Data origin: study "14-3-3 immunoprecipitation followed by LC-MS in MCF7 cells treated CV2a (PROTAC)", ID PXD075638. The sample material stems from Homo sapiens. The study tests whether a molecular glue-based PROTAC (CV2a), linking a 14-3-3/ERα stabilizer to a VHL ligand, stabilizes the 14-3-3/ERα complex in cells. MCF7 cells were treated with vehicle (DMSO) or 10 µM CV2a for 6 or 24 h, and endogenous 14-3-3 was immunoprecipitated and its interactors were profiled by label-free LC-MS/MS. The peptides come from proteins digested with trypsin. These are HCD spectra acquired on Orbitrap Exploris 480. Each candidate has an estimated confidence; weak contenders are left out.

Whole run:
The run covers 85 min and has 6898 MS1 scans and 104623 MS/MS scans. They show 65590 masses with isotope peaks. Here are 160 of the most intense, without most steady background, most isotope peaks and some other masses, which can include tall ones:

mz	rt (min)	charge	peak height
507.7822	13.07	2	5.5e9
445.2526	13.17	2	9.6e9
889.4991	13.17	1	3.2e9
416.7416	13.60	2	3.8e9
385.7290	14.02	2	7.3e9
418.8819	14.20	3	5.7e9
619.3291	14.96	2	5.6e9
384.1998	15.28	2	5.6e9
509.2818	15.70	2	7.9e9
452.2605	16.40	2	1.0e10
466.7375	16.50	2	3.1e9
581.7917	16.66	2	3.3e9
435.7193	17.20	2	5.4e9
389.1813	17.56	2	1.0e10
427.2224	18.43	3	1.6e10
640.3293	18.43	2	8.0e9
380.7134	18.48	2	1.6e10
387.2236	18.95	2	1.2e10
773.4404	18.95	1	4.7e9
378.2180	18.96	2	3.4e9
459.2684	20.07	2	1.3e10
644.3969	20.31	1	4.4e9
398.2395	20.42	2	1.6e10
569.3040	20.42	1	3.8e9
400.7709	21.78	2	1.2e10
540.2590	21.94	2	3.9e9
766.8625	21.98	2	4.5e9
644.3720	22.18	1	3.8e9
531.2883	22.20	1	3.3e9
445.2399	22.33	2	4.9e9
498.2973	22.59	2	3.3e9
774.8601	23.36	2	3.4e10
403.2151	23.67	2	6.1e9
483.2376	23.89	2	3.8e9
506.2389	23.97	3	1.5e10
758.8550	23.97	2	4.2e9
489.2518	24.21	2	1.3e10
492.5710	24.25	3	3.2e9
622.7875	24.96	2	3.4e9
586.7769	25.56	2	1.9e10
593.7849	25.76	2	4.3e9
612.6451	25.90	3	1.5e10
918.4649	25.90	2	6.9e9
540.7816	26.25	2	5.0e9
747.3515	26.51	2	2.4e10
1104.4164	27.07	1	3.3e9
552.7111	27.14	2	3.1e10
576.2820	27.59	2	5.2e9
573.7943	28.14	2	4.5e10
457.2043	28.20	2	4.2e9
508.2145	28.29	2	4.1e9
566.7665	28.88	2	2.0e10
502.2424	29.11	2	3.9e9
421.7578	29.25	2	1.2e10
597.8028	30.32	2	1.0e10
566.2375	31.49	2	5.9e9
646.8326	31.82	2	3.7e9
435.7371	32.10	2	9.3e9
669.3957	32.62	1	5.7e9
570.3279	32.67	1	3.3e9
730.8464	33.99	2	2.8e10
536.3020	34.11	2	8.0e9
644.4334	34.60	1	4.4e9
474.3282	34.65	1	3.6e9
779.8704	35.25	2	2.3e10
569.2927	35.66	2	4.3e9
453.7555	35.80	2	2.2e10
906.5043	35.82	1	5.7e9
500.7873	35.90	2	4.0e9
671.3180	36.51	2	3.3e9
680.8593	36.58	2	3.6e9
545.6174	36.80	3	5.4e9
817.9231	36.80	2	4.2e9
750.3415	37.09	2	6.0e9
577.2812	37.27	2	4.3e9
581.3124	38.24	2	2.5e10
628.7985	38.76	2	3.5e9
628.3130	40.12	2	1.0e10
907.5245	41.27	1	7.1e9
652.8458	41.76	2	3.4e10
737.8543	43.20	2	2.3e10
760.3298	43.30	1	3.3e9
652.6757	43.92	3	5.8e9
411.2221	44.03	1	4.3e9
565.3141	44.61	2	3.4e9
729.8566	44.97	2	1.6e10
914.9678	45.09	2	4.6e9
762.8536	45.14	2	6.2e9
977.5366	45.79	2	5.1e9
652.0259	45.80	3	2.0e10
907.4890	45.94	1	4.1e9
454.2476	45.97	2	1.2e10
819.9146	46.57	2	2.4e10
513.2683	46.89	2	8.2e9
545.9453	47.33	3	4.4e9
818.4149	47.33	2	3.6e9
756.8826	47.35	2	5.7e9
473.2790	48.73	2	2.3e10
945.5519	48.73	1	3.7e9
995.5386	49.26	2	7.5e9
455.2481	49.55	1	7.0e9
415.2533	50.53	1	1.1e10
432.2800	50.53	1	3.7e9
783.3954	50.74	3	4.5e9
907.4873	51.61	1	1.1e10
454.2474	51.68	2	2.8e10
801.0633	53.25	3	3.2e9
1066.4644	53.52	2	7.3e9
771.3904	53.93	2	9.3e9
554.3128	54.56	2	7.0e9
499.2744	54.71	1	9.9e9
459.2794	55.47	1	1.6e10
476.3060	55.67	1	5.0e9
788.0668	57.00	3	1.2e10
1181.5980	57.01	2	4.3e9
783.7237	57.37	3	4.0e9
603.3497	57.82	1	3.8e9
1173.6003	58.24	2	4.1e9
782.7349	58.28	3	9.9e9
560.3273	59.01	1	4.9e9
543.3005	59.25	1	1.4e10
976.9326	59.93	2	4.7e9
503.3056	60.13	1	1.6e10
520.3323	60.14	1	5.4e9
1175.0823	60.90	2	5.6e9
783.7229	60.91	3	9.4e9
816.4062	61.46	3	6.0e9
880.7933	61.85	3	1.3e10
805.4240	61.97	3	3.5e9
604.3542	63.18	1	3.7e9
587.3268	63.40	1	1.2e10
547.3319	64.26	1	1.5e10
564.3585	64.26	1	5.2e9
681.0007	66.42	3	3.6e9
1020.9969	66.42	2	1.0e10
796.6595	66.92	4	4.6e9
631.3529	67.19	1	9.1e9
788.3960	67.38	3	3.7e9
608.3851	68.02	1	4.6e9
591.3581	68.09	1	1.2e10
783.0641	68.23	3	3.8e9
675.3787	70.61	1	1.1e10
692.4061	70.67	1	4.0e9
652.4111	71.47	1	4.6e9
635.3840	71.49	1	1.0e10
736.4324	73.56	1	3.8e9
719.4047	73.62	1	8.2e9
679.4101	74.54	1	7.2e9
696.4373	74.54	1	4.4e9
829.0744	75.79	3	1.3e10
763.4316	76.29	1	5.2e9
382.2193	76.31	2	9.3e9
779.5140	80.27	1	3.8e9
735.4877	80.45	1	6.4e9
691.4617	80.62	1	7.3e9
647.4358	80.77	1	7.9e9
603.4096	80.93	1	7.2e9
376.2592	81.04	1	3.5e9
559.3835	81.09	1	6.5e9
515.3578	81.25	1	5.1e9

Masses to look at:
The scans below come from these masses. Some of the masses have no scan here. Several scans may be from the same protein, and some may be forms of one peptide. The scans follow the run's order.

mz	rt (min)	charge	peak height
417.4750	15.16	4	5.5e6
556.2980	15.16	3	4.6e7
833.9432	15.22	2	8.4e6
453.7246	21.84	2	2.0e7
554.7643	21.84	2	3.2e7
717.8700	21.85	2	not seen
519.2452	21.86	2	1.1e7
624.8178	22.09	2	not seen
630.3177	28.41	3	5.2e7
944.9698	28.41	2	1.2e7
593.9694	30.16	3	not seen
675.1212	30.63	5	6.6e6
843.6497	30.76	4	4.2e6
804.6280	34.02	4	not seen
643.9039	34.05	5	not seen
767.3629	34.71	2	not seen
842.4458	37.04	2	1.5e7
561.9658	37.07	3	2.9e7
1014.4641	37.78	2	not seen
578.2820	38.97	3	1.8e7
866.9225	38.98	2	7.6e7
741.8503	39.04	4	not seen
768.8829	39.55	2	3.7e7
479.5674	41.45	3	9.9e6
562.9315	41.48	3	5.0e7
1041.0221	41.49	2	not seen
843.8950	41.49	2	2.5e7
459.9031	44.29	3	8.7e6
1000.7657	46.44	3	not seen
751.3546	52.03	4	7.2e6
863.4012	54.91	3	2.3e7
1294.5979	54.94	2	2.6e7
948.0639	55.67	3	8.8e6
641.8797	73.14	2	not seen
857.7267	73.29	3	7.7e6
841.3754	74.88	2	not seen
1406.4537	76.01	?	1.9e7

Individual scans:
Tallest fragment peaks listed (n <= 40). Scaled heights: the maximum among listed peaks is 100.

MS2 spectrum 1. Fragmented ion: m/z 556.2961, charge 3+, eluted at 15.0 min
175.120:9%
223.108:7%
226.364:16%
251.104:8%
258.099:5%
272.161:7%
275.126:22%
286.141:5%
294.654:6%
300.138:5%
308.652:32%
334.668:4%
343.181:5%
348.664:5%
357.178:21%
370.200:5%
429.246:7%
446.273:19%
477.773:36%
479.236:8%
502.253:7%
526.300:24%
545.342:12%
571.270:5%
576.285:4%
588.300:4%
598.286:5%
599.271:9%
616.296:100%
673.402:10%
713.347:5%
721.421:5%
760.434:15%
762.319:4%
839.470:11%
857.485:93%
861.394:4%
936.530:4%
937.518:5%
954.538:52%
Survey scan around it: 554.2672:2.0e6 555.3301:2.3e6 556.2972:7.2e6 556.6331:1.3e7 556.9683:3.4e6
Fragment annotation: y1 175.120; y4 446.273; y5 545.342; y6 673.402; y7 760.434; y8 857.485; y8++ 429.246; y9 954.538; y9++ 477.773; y10++ 526.300; b2 275.126; b4 502.253; b5 616.296; b5++ 308.652; b6 713.347; b6++ 357.178; y8-H2O 839.470; y9-H2O 936.530; y9-NH3 937.518; b3-H2O 370.200; b5-H2O 598.286; b5-NH3 599.271; b5-NH3++ 300.138; b6-NH3++ 348.664; a5 588.300; internal GLT 272.161; internal HLNN 479.236
Peptide: HHLNNPPPSQVGLTR 99%
Source protein: Insulin receptor substrate 1 (IRS1, P35568)

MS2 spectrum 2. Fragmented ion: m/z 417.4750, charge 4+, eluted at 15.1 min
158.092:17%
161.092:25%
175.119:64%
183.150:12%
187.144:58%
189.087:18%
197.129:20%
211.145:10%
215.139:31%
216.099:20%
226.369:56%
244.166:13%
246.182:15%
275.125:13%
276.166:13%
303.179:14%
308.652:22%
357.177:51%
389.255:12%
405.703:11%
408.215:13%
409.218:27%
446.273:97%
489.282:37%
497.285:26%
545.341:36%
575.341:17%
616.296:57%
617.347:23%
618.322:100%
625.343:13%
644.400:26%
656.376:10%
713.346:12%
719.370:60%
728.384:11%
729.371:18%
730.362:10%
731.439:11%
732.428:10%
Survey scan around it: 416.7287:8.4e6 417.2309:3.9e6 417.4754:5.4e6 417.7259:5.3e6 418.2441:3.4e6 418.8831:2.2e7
The same neutral mass as scan 1, at another charge and at about the same time. Shared peaks include scan 1's b2, b5, b5++, b6, b6++, y1, y4 and y5.
Fragment annotation: y1 175.119; y2 276.166; y3 389.255; y4 446.273; y5 545.341; b2 275.125; b5 616.296; b5++ 308.652; b6 713.346; b6++ 357.177; b7++ 405.703; y1-NH3 158.092; y6-NH3 656.376
Peptide: HHLNNPPPSQVGLTR 99%
Source protein: Insulin receptor substrate 1 (IRS1, P35568)

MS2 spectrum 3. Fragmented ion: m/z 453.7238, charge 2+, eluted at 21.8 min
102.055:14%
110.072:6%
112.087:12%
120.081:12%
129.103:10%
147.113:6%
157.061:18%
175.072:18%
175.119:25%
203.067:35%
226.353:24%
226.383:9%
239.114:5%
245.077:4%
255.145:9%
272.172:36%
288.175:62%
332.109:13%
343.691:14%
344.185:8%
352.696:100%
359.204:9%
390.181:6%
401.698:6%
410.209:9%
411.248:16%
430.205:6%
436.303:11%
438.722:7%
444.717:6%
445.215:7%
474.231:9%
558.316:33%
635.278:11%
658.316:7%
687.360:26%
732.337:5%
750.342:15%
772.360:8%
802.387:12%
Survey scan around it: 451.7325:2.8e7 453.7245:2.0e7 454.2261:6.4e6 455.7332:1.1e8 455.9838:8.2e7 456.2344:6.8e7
Fragment annotation: y1 175.119; y2 272.172; y4++ 288.175; y5++ 352.696; y6++ 410.209; b2 203.067; b3 332.109; b5 635.278; b6 732.337; y2-NH3 255.145; y3-NH3 411.248; y4-NH3 558.316; y5-NH3 687.360; y5-H2O++ 343.691; y5-NH3++ 344.185; y6-NH3 802.387; y6-NH3++ 401.698; a2 175.072; precursor-H2O++ 444.717; precursor-NH3++ 445.215; internal DE 245.077; imm. E 102.055; imm. R-NH3 112.087; imm. F 120.081
Peptide: SDEFRPR 98%
Source protein: Insulin receptor substrate 1 (IRS1, P35568)

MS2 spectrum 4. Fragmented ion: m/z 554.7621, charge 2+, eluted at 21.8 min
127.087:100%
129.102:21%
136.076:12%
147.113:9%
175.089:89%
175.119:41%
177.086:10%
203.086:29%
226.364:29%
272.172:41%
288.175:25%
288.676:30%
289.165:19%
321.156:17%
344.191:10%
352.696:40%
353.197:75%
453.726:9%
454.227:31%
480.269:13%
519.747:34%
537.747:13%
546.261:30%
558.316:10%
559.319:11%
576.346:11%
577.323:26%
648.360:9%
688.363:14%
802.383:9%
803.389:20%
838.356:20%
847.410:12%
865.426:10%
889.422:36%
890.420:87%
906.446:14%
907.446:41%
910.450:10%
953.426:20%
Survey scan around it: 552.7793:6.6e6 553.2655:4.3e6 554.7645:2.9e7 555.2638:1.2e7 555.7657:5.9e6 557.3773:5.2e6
Relative to scan 3, the neutral mass is about 202.08 Da heavier. The two peak together, so the shorter may have broken off the longer in the ion source. The peaks in common include scan 3's y1, y2, y4++ and y5++.
Fragment annotation: y1 175.119; y2 272.172; y4++ 288.175; y5++ 352.696; y7 906.446; y7++ 453.726; b2 203.086; y4-NH3 558.316; y6-NH3 802.383; y7-NH3 889.422; a2 175.089
Peptide: AMSDEFRPR 99%
Source protein: Insulin receptor substrate 1 (IRS1, P35568)

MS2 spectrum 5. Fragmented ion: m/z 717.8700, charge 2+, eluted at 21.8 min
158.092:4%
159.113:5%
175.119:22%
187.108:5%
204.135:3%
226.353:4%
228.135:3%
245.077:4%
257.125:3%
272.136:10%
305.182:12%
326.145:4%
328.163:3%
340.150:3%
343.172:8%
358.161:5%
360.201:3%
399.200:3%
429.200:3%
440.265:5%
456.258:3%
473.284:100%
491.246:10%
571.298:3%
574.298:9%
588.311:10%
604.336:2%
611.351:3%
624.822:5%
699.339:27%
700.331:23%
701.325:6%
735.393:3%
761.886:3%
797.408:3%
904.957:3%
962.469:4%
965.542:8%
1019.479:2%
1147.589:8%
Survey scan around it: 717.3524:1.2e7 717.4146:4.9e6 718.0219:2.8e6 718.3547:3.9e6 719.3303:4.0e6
Fragment annotation: y1 175.119; y4 440.265; y7 735.393; y11 1147.589; y11++ 574.298; y12++ 624.822; b2 187.108; y1-NH3 158.092; a2 159.113
Peptide: SVTPDSLGHTPPAR 90%
Source protein: Insulin receptor substrate 1 (IRS1, P35568)

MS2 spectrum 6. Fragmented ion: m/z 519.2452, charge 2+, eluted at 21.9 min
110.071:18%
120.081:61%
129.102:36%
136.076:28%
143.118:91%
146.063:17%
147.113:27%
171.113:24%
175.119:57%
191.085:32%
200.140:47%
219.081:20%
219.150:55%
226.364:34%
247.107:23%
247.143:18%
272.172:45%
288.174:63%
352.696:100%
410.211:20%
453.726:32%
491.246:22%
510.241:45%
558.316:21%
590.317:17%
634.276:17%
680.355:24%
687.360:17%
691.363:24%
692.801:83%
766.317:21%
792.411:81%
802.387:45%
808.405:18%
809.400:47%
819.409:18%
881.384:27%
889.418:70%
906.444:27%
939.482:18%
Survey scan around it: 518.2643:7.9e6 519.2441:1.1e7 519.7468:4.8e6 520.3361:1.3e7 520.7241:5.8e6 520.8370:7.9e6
Compared with scan 4, this peptide measures about 71.03 Da lighter. The peaks in common include scan 4's y1, y2, y4++, y5++, y7 and y7++.
Fragment annotation: y1 175.119; y2 272.172; y4++ 288.174; y5++ 352.696; y6 819.409; y6++ 410.211; y7 906.444; y7++ 453.726; b2 219.081; b6 766.317; y4-NH3 558.316; y5-NH3 687.360; y6-NH3 802.387; y7-NH3 889.418; a2 191.085; precursor-H2O++ 510.241; imm. F 120.081
Peptide: MSDEFRPR 99%
Source protein: Insulin receptor substrate 1 (IRS1, P35568)

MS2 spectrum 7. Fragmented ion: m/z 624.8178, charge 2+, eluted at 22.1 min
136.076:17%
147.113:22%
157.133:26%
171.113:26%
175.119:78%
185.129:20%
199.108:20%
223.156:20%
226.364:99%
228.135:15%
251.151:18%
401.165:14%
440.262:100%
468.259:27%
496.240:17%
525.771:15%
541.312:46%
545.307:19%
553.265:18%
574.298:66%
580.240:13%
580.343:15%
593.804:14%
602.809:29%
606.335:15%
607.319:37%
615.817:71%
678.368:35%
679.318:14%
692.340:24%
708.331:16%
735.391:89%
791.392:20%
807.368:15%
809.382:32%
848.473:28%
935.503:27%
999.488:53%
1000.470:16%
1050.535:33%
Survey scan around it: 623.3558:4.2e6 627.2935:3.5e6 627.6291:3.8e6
Against scan 5, the neutral mass is about 186.10 Da lighter. The peaks in common include that scan's y1, y4, y7 and y11++.
Fragment annotation: y1 175.119; y4 440.262; y5 541.312; y6 678.368; y7 735.391; y8 848.473; y9 935.503; y9++ 468.259; y10 1050.535; y10++ 525.771; y11++ 574.298; b2 199.108; b4 401.165; b7 708.331; b8 809.382; b5-H2O 496.240; b6-H2O 553.265; a2 171.113; precursor-H2O++ 615.817
Peptide: TPDSLGHTPPAR 99%
Source protein: Insulin receptor substrate 1 (IRS1, P35568)

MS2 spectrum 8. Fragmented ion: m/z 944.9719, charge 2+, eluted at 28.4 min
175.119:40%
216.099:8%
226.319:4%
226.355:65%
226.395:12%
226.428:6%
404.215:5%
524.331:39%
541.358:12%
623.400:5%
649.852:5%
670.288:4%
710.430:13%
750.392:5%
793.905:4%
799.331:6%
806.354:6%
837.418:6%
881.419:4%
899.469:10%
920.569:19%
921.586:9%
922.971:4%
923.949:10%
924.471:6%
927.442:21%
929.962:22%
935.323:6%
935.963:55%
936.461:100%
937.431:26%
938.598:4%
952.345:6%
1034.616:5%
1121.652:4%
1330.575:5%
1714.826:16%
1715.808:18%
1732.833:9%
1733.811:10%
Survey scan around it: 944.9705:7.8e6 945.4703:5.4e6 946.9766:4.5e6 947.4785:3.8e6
Fragment annotation: y1 175.119; y4 541.358; y11++ 649.852; y13++ 750.392; y14++ 793.905; y15++ 837.418; b2 216.099; b9 952.345; b16 1714.826; y4-NH3 524.331; y5-NH3 623.400; y6-NH3 710.430; y8-NH3 920.569; y9-NH3 1034.616; y10-NH3 1121.652; b9-NH3 935.323; b13-H2O 1330.575; precursor-H2O++ 935.963; precursor-NH3++ 936.461
Peptide: SQSSSNC[Carbamidomethyl]SNPISVPLRR 90%
Source protein: Insulin receptor substrate 1 (IRS1, P35568)

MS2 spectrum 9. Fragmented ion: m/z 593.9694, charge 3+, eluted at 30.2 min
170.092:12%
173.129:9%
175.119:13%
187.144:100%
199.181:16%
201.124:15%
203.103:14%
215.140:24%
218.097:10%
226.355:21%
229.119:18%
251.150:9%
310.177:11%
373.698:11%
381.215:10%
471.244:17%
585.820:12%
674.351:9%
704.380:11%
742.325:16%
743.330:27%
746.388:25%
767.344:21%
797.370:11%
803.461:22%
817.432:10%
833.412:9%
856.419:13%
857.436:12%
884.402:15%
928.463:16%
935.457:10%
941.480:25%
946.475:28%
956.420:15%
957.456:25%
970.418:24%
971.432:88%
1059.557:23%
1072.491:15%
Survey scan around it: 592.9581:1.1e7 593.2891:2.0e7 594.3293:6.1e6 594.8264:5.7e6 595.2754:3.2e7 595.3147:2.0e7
Fragment annotation: y8 746.388; y8++ 373.698; y9 833.412; b6 674.351
Peptide: SRTESITATSPASMVGGK 60%
Source protein: Insulin receptor substrate 1 (IRS1, P35568), if the peptide is right

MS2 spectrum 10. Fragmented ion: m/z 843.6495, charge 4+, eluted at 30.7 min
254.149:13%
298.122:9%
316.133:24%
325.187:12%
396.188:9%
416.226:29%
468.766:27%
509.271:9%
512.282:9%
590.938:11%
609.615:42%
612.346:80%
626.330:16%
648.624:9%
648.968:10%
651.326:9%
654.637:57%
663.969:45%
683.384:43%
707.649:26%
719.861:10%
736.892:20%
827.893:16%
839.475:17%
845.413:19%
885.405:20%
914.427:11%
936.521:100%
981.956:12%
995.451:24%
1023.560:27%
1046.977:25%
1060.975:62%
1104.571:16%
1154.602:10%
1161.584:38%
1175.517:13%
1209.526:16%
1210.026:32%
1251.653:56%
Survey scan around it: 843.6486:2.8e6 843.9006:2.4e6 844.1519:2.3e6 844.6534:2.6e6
Fragment annotation: y4 416.226; y6 612.346; y7 683.384; y9 839.475; y10 936.521; y10++ 468.766; y11 1023.560; y11++ 512.282; y12 1154.602; y13 1251.653; y13++ 626.330; b12++ 651.326; b13++ 719.861; b15++ 827.893; b16++ 885.405; b17+++ 609.615; b18++ 995.451; b18+++ 663.969; b19++ 1060.975; b19+++ 707.649; b22-H2O++ 1209.526; b22-NH3++ 1210.026; internal PGV 254.149; internal PMS-H2O 298.122; internal PMS 316.133; internal PGVA 325.187
Peptide: RGGHHRPDSSTLHTDDGYMPMSPGVAPVPSGR 90%
Source protein: Insulin receptor substrate 1 (IRS1, P35568)

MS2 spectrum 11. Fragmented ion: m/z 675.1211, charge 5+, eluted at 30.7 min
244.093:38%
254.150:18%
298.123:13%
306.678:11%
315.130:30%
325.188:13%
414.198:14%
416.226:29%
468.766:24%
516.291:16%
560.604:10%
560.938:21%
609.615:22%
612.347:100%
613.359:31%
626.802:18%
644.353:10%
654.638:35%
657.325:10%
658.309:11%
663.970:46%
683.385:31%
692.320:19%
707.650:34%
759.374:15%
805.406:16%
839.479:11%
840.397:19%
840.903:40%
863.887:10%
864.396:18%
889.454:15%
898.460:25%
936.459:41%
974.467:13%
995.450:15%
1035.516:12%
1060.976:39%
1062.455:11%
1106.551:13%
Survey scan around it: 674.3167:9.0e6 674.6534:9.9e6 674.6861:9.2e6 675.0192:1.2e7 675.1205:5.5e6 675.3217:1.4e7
Same neutral mass as scan 10, at another charge and at about the same time. Recurring here: that scan's b18+++, b19++, b19+++, y4, y6, y7, y9 and y10++.
Fragment annotation: y4 416.226; y6 612.347; y6++ 306.678; y7 683.385; y9 839.479; y10++ 468.766; b17+++ 609.615; b18++ 995.450; b18+++ 663.970; b19++ 1060.976; b19+++ 707.650; internal PGV 254.150; internal PGVA 325.188
Peptide: RGGHHRPDSSTLHTDDGYMPMSPGVAPVPSGR 90%
Source protein: Insulin receptor substrate 1 (IRS1, P35568)
Likely co-fragmented peptide: VQEQVHTLLSQDQAQAAR (3+, m/z 674.69): y5 516.291; y6 644.353; y7 759.374; y9 974.467

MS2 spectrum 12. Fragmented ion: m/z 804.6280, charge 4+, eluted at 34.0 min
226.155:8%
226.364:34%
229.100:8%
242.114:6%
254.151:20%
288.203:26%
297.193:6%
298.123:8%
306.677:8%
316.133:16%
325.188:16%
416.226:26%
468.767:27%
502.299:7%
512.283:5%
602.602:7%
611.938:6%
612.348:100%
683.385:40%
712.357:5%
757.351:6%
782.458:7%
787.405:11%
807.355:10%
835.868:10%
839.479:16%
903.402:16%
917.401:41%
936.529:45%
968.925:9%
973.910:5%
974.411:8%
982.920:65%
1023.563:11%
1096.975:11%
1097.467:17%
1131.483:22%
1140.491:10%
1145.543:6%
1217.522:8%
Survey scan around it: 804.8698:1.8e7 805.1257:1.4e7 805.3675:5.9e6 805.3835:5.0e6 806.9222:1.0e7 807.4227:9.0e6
Relative to scan 10, the neutral mass is about 156.09 Da lighter. The peaks in common include scan 10's y4, y6, y7, y9, y10, y10++, y11 and y11++. Shifted by that mass, divided by the ion's charge: that scan's b16++ to 807.355 (b15++ here), b18++ to 917.401 (b17++ here), b18+++ to 611.938 (b17+++ here), b19++ to 982.920 (b18++ here).
Fragment annotation: y4 416.226; y6 612.348; y6++ 306.677; y7 683.385; y8 782.458; y9 839.479; y10 936.529; y10++ 468.767; y11 1023.563; y11++ 512.283; b7 757.351; b11 1145.543; b15++ 807.355; b16++ 835.868; b17++ 917.401; b17+++ 611.938; b18++ 982.920; b20++ 1096.975; b21++ 1140.491; b23++ 1217.522; b18-H2O++ 973.910; b18-NH3++ 974.411; b21-H2O++ 1131.483; internal MP 229.100; internal SPG 242.114; internal PGV 254.151; internal PMS-H2O 298.123; internal PMS 316.133; internal PGVA 325.188; b20++ iso1 1097.467
Peptide: GGHHRPDSSTLHTDDGYMPMSPGVAPVPSGR 90%
Source protein: Insulin receptor substrate 1 (IRS1, P35568)

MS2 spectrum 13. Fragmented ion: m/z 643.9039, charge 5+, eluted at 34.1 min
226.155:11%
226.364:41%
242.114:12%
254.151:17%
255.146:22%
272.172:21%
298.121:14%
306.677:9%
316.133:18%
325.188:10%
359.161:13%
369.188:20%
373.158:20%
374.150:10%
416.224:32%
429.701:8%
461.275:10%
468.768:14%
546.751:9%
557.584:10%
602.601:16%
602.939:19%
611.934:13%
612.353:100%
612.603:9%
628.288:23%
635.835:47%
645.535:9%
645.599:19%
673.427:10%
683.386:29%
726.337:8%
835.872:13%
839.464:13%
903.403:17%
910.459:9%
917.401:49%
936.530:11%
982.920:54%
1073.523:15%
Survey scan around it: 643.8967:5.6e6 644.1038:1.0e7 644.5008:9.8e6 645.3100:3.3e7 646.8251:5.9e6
Same neutral mass as scan 12, at another charge and at about the same time. Recurring here: scan 12's b18++, y4, y6, y6++, y7, y9, y10 and y10++.
Fragment annotation: y4 416.224; y6 612.353; y6++ 306.677; y7 683.386; y9 839.464; y10 936.530; y10++ 468.768; b16++ 835.872; b16+++ 557.584; b17++ 917.401; b17+++ 611.934; b18++ 982.920; internal SPG 242.114; internal PGV 254.151; internal PMS-H2O 298.121; internal PMS 316.133; internal PGVA 325.188; internal RPD 369.188
Peptide: GGHHRPDSSTLHTDDGYMPMSPGVAPVPSGR 90%
Source protein: Insulin receptor substrate 1 (IRS1, P35568)

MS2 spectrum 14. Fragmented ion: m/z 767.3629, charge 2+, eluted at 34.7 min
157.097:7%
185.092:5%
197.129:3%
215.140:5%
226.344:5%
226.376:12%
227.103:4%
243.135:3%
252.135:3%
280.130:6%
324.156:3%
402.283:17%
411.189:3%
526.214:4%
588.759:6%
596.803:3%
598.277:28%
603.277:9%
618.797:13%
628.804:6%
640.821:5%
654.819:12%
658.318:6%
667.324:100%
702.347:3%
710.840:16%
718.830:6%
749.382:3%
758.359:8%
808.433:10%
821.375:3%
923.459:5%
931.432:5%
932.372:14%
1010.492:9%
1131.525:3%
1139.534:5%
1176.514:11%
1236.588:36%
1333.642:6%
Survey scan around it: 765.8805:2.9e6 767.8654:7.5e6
Fragment annotation: y3 402.283; y7 808.433; y8 923.459; y9 1010.492; y10 1139.534; y11 1236.588; y11++ 618.797; y12 1333.642; y12++ 667.324; y13++ 710.840; y12-H2O++ 658.318; b3-H2O 280.130; precursor-H2O++ 758.359; internal SP-CO 157.097; internal SP 185.092; internal PE 227.103; internal PPE 324.156; internal SPPE 411.189; internal PPESD 526.214
Peptide: [Acetyl]-ASPPESDGFSDVRK 99%
Source protein: Insulin receptor substrate 1 (IRS1, P35568)

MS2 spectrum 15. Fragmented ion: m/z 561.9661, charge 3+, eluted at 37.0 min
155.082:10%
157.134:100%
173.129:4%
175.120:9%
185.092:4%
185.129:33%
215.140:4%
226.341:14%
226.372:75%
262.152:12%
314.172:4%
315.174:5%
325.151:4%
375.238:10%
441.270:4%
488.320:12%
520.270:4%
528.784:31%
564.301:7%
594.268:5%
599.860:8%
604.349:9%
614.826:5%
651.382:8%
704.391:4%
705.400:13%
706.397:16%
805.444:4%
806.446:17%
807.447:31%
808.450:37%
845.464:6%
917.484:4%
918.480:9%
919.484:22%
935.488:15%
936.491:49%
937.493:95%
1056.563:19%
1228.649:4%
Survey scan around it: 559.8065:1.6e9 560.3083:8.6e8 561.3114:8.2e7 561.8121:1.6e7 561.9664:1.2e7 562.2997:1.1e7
Fragment annotation: y1 175.120; y2 262.152; y3 375.238; y4 488.320; y5 651.382; y7 845.464; y9 1056.563; y9++ 528.784; y10++ 564.301; y11 1228.649; y11++ 614.826; b2 155.082; y9-NH3++ 520.270; b4-H2O 325.151
Peptide: GPSTLTAPNGHYILSR 99%
Source protein: Insulin receptor substrate 1 (IRS1, P35568)

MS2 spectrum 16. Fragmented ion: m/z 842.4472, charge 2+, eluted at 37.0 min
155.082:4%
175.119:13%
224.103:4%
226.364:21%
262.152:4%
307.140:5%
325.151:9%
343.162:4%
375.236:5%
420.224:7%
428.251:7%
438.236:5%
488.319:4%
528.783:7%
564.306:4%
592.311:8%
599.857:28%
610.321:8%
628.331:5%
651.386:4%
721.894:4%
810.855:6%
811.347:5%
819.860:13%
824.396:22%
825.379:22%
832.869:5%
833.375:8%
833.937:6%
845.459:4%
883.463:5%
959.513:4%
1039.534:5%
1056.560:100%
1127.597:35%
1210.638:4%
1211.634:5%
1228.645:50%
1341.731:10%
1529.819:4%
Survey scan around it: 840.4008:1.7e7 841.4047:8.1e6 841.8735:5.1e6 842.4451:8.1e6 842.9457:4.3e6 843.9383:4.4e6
The same neutral mass as scan 15, in a different charge state and at about the same time. Shared peaks include scan 15's y3, y4, y5, y7, y9, y9++, y10++ and y11.
Fragment annotation: y1 175.119; y2 262.152; y3 375.236; y4 488.319; y5 651.386; y7 845.459; y8 959.513; y9 1056.560; y9++ 528.783; y10 1127.597; y10++ 564.306; y11 1228.645; y12 1341.731; y13++ 721.894; y14 1529.819; b2 155.082; b4 343.162; b7 628.331; y9-NH3 1039.534; y11-H2O 1210.638; b3-H2O 224.103; b4-H2O 325.151; b5-H2O 438.236; b7-H2O 610.321; precursor-NH3++ 833.937; y11-H2O iso1 1211.634
Peptide: GPSTLTAPNGHYILSR 99%
Source protein: Insulin receptor substrate 1 (IRS1, P35568)

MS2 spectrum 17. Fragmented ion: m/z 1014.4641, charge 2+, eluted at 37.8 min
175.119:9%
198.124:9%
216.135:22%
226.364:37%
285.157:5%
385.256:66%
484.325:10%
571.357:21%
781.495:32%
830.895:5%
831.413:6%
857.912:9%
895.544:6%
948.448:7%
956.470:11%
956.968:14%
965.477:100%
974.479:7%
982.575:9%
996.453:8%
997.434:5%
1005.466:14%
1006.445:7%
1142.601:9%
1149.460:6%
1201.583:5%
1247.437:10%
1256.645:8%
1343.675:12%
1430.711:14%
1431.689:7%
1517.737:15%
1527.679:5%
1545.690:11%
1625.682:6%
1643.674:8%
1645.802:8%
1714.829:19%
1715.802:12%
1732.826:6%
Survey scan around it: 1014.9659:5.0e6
Fragment annotation: y1 175.119; y3 385.256; y4 484.325; y5 571.357; y7 781.495; y8 895.544; y9 982.575; y10 1142.601; y11 1256.645; y12 1343.675; y13 1430.711; y14 1517.737; y15 1645.802; b2 216.135; b11 1247.437; b15 1643.674; y16-H3PO4 1714.829; y16-H3PO4++ 857.912; b2-H2O 198.124; b3-H3PO4 285.157; b11-H3PO4 1149.460; b15-H3PO4 1545.690; precursor-H3PO4++ 965.477; precursor-H2O++ 1005.466
Peptide: SKS[Phospho]QSSSNC[Carbamidomethyl]SNPISVPLR 90%; else S[Phospho]KSQSSSNC[Carbamidomethyl]SNPISVPLR 5%
These differ only in where the modification sits.
Source protein: Insulin receptor substrate 1 (IRS1, P35568)

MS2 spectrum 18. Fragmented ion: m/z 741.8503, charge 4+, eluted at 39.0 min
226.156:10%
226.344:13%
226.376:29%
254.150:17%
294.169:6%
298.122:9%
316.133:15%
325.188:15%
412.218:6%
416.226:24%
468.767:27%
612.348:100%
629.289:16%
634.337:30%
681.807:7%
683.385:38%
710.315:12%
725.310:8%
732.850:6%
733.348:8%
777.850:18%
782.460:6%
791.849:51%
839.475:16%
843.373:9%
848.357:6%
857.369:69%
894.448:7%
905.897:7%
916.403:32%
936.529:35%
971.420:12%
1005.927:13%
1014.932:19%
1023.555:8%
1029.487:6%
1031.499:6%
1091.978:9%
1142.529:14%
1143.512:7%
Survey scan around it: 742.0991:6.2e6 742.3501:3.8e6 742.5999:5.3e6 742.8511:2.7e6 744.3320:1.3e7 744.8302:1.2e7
Compared with scan 12, the neutral mass is about 251.11 Da lighter. Shared peaks include that scan's y4, y6, y7, y8, y9, y10, y10++ and y11. Shifted by that mass, divided by the ion's charge: that scan's b11 to 894.448 (b8 here), b15++ to 681.807 (b12++ here), b16++ to 710.315 (b13++ here), b17++ to 791.849 (b14++ here), b18++ to 857.369 (b15++ here).
Fragment annotation: y4 416.226; y6 612.348; y7 683.385; y8 782.460; y9 839.475; y10 936.529; y10++ 468.767; y11 1023.555; b2 294.169; b8 894.448; b9 1031.499; b12++ 681.807; b13++ 710.315; b14++ 791.849; b15++ 857.369; b16++ 905.897; b17++ 971.420; b18++ 1014.932; b20++ 1091.978; b15-H2O++ 848.357; b18-H2O++ 1005.927; internal PGV 254.150; internal PMS-H2O 298.122; internal PMS 316.133; internal PGVA 325.188
Peptide: HRPDSSTLHTDDGYMPMSPGVAPVPSGR 99%
Source protein: Insulin receptor substrate 1 (IRS1, P35568)

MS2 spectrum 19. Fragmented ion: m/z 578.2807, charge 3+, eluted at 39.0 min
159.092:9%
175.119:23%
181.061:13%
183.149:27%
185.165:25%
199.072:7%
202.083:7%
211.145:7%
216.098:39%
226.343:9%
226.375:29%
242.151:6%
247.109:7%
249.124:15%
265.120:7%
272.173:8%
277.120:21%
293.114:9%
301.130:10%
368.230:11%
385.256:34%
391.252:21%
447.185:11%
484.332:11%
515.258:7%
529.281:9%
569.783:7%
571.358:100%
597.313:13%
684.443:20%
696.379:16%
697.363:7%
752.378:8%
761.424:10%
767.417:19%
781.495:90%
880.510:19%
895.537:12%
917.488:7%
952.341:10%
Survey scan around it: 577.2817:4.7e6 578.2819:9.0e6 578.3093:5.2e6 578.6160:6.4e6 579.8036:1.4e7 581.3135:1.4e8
Against scan 8, the neutral mass is about 156.11 Da lighter. Shared peaks include that scan's b2, b9 and y1. Shifted by that mass: that scan's y4 to 385.256 (y3 here).
Fragment annotation: y1 175.119; y3 385.256; y5 571.358; y6 684.443; y7 781.495; y7++ 391.252; y8 895.537; b2 216.098; b9 952.341; y3-NH3 368.230; b2-NH3 199.072; internal PI-CO 183.149; internal SN 202.083; internal PI 211.145
Peptide: SQSSSNC[Carbamidomethyl]SNPISVPLR 99%
Source protein: Insulin receptor substrate 1 (IRS1, P35568)

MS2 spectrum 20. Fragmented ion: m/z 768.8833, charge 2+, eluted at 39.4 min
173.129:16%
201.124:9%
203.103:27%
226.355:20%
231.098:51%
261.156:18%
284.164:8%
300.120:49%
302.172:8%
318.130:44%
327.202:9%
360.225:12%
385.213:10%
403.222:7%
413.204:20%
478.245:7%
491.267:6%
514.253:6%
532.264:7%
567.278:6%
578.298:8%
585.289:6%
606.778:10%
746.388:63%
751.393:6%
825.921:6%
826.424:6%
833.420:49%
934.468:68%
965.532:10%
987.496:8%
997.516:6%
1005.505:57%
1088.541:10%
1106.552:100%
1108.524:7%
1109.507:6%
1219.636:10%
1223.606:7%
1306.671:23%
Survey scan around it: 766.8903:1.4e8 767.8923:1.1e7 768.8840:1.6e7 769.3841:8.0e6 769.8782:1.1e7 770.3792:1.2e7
Fragment annotation: y3 261.156; y4 360.225; y5 491.267; y6 578.298; y8 746.388; y9 833.420; y10 934.468; y11 1005.505; y12 1106.552; y13 1219.636; y14 1306.671; b2 231.098; b3 318.130; b5 532.264; y11-H2O 987.496; y12-H2O 1088.541; b3-H2O 300.120; b4-H2O 413.204; b5-H2O 514.253; b6-H2O 585.289; a2 203.103; internal SI-CO 173.129; internal SI 201.124; internal SIT 302.172
Peptide: TESITATSPASMVGGK 99%
Source protein: Insulin receptor substrate 1 (IRS1, P35568)

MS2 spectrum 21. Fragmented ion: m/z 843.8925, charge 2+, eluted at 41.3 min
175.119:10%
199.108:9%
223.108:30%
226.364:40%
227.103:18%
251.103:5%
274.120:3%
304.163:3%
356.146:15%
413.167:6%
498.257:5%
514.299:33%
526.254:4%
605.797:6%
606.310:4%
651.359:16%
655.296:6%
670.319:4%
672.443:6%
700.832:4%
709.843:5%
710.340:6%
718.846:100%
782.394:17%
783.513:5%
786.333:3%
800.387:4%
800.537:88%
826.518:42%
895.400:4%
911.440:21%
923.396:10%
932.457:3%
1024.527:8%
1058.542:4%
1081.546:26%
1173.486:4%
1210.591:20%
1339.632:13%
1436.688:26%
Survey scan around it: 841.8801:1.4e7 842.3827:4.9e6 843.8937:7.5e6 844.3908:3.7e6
Fragment annotation: y1 175.119; y2 304.163; y4 514.299; y5 651.359; y6 782.394; y7 911.440; y8 1024.527; y9 1081.546; y10 1210.591; y10++ 605.797; y11 1339.632; y11++ 670.319; y12 1436.688; y12++ 718.846; b2 251.103; b10 1173.486; y12-H2O++ 709.843; y12-NH3++ 710.340; a2 223.108; internal PE-CO 199.108; internal PE 227.103; internal PEE 356.146; internal PEEG 413.167; internal PEEGL 526.254; internal PEEGLE 655.296
Peptide: SYPEEGLEMHPLER 99%
Source protein: Insulin receptor substrate 1 (IRS1, P35568)

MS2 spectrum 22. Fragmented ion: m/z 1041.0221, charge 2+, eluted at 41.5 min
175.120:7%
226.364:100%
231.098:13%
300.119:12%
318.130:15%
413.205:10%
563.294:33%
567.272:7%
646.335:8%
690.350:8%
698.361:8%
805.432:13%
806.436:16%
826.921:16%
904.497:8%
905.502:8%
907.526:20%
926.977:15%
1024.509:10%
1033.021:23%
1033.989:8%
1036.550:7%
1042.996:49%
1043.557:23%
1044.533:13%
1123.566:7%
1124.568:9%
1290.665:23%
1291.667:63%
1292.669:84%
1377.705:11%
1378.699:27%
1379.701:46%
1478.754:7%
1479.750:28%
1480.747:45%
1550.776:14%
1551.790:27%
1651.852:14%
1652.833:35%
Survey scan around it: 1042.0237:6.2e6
Relative to scan 20, this peptide measures about 544.28 Da heavier. The peaks in common include scan 20's b2 and b3. Shifted by that mass: scan 20's y3 to 805.432 (y8 here), y4 to 904.497 (y9 here), y8 to 1290.665 (y13 here), y9 to 1377.705 (y14 here), y10 to 1478.754 (y15 here).
Fragment annotation: y1 175.120; y5 563.294; y8 805.432; y9 904.497; y13 1290.665; y14 1377.705; y15 1478.754; b2 231.098; b3 318.130; b3-H2O 300.119; b4-H2O 413.205; y9 iso1 905.502
Peptide: TESITATSPASMVGGKPGSFR 90%
Source protein: Insulin receptor substrate 1 (IRS1, P35568)

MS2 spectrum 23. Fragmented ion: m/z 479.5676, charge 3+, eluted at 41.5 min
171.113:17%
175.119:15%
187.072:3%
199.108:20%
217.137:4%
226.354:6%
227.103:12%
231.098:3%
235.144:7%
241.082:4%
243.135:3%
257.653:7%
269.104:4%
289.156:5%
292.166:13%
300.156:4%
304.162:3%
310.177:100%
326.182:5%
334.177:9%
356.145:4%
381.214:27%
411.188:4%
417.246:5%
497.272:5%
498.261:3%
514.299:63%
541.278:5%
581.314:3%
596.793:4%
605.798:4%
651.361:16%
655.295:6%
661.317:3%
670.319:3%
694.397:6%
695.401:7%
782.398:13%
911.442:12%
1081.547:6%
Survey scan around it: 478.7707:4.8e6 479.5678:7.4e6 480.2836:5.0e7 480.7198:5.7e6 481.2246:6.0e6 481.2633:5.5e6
Relative to scan 21, the neutral mass is about 250.09 Da lighter. Recurring here: that scan's y2, y4, y5, y6, y7, y9, y10++ and y11++.
Fragment annotation: y1 175.119; y2 304.162; y3 417.246; y4 514.299; y4++ 257.653; y5 651.361; y5++ 326.182; y6 782.398; y7 911.442; y9 1081.547; y9++ 541.278; y10++ 605.798; y11++ 670.319; b2 227.103; b3 356.145; b6 655.295; y4-NH3 497.272; y10-H2O++ 596.793; y11-H2O++ 661.317; a2 199.108; internal GL 171.113; internal EG 187.072; internal LE 243.135; internal EGL 300.156
Peptide: PEEGLEMHPLER 99%
Source protein: Insulin receptor substrate 1 (IRS1, P35568)

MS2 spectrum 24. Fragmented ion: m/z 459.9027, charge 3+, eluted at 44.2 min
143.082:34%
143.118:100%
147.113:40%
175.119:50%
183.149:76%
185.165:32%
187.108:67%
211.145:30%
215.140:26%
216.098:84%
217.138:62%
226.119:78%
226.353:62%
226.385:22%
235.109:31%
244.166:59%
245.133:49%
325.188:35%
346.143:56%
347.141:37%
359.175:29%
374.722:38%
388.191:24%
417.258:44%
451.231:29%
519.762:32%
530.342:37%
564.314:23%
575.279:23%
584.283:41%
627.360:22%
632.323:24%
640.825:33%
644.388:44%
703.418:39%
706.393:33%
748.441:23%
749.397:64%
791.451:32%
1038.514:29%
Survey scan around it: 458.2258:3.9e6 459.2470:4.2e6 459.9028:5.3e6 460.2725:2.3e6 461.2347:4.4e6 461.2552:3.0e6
Fragment annotation: y1 175.119; y3 417.258; y4 530.342; y5 644.388; y6 791.451; y8 1038.514; y8++ 519.762; y9++ 584.283; y10++ 640.825; b2 211.145; y5-NH3 627.360; y9-H2O++ 575.279; a2 183.149
Peptide: PLESC[Carbamidomethyl]FNINKR 99%
Source protein: Insulin receptor substrate 1 (IRS1, P35568)

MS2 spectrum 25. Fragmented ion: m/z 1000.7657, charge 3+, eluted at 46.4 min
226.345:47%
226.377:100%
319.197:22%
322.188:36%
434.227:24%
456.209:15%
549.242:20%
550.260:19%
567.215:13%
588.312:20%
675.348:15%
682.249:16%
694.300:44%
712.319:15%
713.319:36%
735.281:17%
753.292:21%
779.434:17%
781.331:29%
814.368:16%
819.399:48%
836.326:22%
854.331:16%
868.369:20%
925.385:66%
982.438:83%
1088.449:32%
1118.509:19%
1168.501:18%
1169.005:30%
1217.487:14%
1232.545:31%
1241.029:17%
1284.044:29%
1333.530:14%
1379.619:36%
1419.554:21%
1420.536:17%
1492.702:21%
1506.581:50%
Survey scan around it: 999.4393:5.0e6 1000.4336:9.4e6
Fragment annotation: y2 322.188; y5 694.300; y6 781.331; y7 868.369; y8 925.385; y9 1088.449; y10 1217.487; y12 1419.554; y13 1506.581; b6 588.312; b7 675.348; b9 819.399; b12 1118.509; b14 1232.545; b15 1379.619; b16 1492.702
Peptide: RSSASVSGSPSDGGFISSDEYGSSPC[Carbamidomethyl]DFR isolated at M+2 99%
Source protein: Insulin receptor substrate 1 (IRS1, P35568)

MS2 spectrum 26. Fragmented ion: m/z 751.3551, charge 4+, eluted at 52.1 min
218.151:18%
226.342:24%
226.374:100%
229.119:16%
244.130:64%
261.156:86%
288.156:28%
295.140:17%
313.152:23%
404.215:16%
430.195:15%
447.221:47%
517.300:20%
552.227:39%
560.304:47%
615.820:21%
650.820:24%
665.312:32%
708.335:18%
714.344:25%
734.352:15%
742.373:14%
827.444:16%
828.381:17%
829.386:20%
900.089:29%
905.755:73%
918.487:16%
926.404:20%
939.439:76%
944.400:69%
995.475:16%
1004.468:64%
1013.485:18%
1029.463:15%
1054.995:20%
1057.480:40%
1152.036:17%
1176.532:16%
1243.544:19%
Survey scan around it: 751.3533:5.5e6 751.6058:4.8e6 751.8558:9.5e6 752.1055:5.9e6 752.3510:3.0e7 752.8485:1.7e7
Fragment annotation: y3 261.156; y5 552.227; y6 665.312; y7 828.381; y9 1029.463; y18++ 1004.468; y19++ 1054.995; y21++ 1152.036; y25+++ 905.755; y26+++ 939.439; b3 288.156; b10 995.475; y3-NH3 244.130
Peptide: SVTPDSLGHTPPARGEEELSNYIC[Carbamidomethyl]MGGK 90%
Source protein: Insulin receptor substrate 1 (IRS1, P35568)

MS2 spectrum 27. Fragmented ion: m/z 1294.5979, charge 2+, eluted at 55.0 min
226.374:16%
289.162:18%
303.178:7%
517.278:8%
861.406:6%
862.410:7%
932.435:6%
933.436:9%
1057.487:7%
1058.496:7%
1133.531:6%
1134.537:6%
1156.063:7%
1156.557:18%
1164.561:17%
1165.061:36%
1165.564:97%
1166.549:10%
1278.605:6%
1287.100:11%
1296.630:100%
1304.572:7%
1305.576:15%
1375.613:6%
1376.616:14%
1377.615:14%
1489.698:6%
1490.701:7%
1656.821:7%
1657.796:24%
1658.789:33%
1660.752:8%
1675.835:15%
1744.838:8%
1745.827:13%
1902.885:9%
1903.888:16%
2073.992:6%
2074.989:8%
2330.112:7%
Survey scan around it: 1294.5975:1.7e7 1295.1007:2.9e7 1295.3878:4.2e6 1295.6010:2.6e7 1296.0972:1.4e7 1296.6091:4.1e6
Fragment annotation: y2 289.162; y4 517.278; y8 861.406; y9 932.435; y13 1304.572; y14 1375.613
Peptide: C[Carbamidomethyl]TPGTGLGTSPALAGDEAASAADLDNR 60%
Source protein: Insulin receptor substrate 1 (IRS1, P35568), if the peptide is right

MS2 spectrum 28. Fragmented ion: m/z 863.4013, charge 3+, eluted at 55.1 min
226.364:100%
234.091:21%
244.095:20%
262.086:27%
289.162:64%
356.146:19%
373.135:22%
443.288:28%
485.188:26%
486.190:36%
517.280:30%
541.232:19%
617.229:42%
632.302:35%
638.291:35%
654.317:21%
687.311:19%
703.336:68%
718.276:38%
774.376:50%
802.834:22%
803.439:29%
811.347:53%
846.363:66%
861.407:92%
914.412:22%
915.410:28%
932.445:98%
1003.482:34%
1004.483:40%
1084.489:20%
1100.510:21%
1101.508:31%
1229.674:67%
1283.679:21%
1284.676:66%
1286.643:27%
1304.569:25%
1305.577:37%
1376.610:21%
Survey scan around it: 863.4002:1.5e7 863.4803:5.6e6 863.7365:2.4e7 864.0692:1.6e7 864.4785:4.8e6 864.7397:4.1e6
Fragment annotation: y2 289.162; y4 517.280; y5 632.302; y6 703.336; y7 774.376; y8 861.407; y9 932.445; y10 1003.482; y13 1304.569; b2 262.086; b7 687.311; b12 1100.510; y9-NH3 915.410; b10-H2O 914.412; a2 234.091; internal AGD 244.095; internal AGDE 373.135; y10 iso1 1004.483; y13 iso1 1305.577
Peptide: C[Carbamidomethyl]TPGTGLGTSPALAGDEAASAADLDNR 90%
Source protein: Insulin receptor substrate 1 (IRS1, P35568)

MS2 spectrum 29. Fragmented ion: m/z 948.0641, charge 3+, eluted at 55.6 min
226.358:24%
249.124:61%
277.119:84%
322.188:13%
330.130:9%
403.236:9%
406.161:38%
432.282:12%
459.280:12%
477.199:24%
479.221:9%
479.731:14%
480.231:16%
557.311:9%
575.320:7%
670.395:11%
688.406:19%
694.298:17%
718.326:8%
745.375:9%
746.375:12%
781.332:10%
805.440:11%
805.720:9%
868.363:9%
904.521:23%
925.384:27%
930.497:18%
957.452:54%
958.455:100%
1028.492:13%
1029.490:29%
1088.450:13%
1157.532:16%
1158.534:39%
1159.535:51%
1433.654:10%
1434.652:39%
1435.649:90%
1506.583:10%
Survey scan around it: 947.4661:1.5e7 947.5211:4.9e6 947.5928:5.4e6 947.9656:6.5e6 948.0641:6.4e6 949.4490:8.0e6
Fragment annotation: y2 322.188; y5 694.298; y6 781.332; y7 868.363; y8 925.384; y9 1088.450; y13 1506.583
Peptide: SSASVSGSPSDGGFISSDEYGSSPC[Carbamidomethyl]DFR 90%
Source protein: Insulin receptor substrate 1 (IRS1, P35568)

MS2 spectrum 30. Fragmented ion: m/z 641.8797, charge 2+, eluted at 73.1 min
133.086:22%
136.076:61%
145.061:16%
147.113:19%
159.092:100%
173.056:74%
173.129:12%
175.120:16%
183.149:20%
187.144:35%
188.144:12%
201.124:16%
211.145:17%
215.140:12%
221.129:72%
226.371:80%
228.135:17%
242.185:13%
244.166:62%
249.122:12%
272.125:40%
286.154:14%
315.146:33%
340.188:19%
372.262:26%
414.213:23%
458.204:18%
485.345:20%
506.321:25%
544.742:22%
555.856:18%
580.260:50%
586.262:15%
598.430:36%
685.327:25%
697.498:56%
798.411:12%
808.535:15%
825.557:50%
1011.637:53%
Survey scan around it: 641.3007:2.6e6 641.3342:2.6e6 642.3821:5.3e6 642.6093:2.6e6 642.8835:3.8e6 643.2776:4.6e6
Fragment annotation: y1 147.113; y2 244.166; y3 372.262; y4 485.345; y5 598.430; y6 697.498; y7 825.557; y8 1011.637; y8++ 506.321; y9++ 555.856; b1 173.056; b2 272.125; b3 458.204; b4 586.262; b5 685.327; b6 798.411; y7-NH3 808.535; a1 145.061; internal QV 228.135; internal LK 242.185; internal VW 286.154; internal WQ 315.146; internal VWQ 414.213; imm. W 159.092
Peptide: [Carbamyl]-EVWQVILKPK 90%
Source protein: Insulin receptor substrate 1 (IRS1, P35568)

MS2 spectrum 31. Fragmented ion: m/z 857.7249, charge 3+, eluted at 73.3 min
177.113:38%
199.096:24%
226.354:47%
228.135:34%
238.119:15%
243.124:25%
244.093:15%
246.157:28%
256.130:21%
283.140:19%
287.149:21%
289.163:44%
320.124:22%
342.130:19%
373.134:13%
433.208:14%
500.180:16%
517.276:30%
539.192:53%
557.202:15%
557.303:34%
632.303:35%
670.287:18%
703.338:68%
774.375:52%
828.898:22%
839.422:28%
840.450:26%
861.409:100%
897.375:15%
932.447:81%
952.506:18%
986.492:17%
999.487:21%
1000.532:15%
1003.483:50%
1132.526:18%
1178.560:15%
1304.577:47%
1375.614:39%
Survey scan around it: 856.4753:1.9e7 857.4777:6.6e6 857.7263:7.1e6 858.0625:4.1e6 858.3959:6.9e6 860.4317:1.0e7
Relative to scan 28, this peptide measures about 17.03 Da lighter. Shared peaks include scan 28's y4, y5, y6, y7, y8, y9, y10 and y13. Shifted by that mass: that scan's b7 to 670.287.
Fragment annotation: y2 289.163; y4 517.276; y5 632.303; y6 703.338; y7 774.375; y8 861.409; y9 932.447; y10 1003.483; y11 1132.526; y13 1304.577; y14 1375.614; y17++ 828.898; b5 500.180; b6 557.202; b7 670.287; y21-NH3++ 999.487; b6-H2O 539.192; b10-H2O 897.375; b13-H2O 1178.560; internal GLG 228.135; internal TPG-H2O 238.119; internal AGD 244.093; internal TPG 256.130; internal AGDE 373.134
Peptide: C[Pyro-carbamidomethyl]TPGTGLGTSPALAGDEAASAADLDNR 70%
Source protein: Insulin receptor substrate 1 (IRS1, P35568), if the peptide is right

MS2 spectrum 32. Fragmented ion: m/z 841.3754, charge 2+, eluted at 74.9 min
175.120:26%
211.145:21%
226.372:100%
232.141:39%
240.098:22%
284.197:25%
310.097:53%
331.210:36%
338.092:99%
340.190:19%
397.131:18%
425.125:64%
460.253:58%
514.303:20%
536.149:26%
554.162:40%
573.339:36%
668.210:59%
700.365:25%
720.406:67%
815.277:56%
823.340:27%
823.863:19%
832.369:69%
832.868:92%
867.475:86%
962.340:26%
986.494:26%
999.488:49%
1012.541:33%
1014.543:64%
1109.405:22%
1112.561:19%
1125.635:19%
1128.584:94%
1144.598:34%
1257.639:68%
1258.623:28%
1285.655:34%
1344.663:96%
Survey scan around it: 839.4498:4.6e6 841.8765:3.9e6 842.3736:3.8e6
Fragment annotation: y1 175.120; y2 232.141; y3 331.210; y4 460.253; y5 573.339; y6 720.406; y7 867.475; y8 1014.543; y9 1128.584; y10 1257.639; y11 1344.663; b3 338.092; b4 425.125; b5 554.162; b6 668.210; b7 815.277; b8 962.340; b9 1109.405; a3 310.097; a4 397.131; precursor-H2O++ 832.369; precursor-NH3++ 832.868
Peptide: C[Pyro-carbamidomethyl]GHSENFFFIEVGR 70%
Source protein: Insulin receptor substrate 1 (IRS1, P35568), if the peptide is right

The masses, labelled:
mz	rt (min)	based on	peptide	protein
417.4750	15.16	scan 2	HHLNNPPPSQVGLTR	IRS1
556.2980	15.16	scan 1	HHLNNPPPSQVGLTR	IRS1
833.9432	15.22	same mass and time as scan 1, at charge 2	HHLNNPPPSQVGLTR	IRS1
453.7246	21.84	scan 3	SDEFRPR	IRS1
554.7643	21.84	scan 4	AMSDEFRPR	IRS1
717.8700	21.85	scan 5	SVTPDSLGHTPPAR	IRS1
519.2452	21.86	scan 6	MSDEFRPR	IRS1
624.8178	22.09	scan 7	TPDSLGHTPPAR	IRS1
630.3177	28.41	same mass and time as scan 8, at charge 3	SQSSSNC[Carbamidomethyl]SNPISVPLRR	IRS1
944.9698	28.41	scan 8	SQSSSNC[Carbamidomethyl]SNPISVPLRR	IRS1
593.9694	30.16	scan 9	SRTESITATSPASMVGGK (uncertain)	IRS1, if the peptide is right
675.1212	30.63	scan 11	RGGHHRPDSSTLHTDDGYMPMSPGVAPVPSGR	IRS1
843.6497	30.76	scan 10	RGGHHRPDSSTLHTDDGYMPMSPGVAPVPSGR	IRS1
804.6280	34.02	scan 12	GGHHRPDSSTLHTDDGYMPMSPGVAPVPSGR	IRS1
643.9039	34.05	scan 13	GGHHRPDSSTLHTDDGYMPMSPGVAPVPSGR	IRS1
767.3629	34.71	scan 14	[Acetyl]-ASPPESDGFSDVRK	IRS1
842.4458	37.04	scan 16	GPSTLTAPNGHYILSR	IRS1
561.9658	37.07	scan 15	GPSTLTAPNGHYILSR	IRS1
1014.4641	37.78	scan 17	SKS[Phospho]QSSSNC[Carbamidomethyl]SNPISVPLR (site uncertain)	IRS1
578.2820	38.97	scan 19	SQSSSNC[Carbamidomethyl]SNPISVPLR	IRS1
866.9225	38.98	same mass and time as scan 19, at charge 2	SQSSSNC[Carbamidomethyl]SNPISVPLR	IRS1
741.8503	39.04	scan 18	HRPDSSTLHTDDGYMPMSPGVAPVPSGR	IRS1
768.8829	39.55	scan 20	TESITATSPASMVGGK	IRS1
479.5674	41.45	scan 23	PEEGLEMHPLER	IRS1
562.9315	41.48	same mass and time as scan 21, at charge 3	SYPEEGLEMHPLER	IRS1
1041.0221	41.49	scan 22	TESITATSPASMVGGKPGSFR	IRS1
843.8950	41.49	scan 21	SYPEEGLEMHPLER	IRS1
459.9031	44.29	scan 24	PLESC[Carbamidomethyl]FNINKR	IRS1
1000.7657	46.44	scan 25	RSSASVSGSPSDGGFISSDEYGSSPC[Carbamidomethyl]DFR isolated at M+2	IRS1
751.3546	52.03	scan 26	SVTPDSLGHTPPARGEEELSNYIC[Carbamidomethyl]MGGK	IRS1
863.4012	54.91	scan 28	C[Carbamidomethyl]TPGTGLGTSPALAGDEAASAADLDNR	IRS1
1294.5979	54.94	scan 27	C[Carbamidomethyl]TPGTGLGTSPALAGDEAASAADLDNR (uncertain)	IRS1, if the peptide is right
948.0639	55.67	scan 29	SSASVSGSPSDGGFISSDEYGSSPC[Carbamidomethyl]DFR	IRS1
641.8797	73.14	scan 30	[Carbamyl]-EVWQVILKPK	IRS1
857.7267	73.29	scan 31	C[Pyro-carbamidomethyl]TPGTGLGTSPALAGDEAASAADLDNR (uncertain)	IRS1, if the peptide is right
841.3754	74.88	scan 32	C[Pyro-carbamidomethyl]GHSENFFFIEVGR (uncertain)	IRS1, if the peptide is right
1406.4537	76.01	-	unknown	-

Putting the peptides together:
- Scans 1, 2, 3, 4, 5, 6, 7, 8, 10, 11, 12, 13, 14, 15, 16, 17, 18, 19, 20, 21, 22, 23, 24, 25, 26, 28, 29 and 30: 24 peptides of Insulin receptor substrate 1 (IRS1, P35568). These scans cover residues 2-15, 65-75, 162-171, 259-301, 305-325, 411-439, 444-487, 494-520 and 581-626 of its 1242 residues. Scans 9, 27, 31 and 32 may belong here too.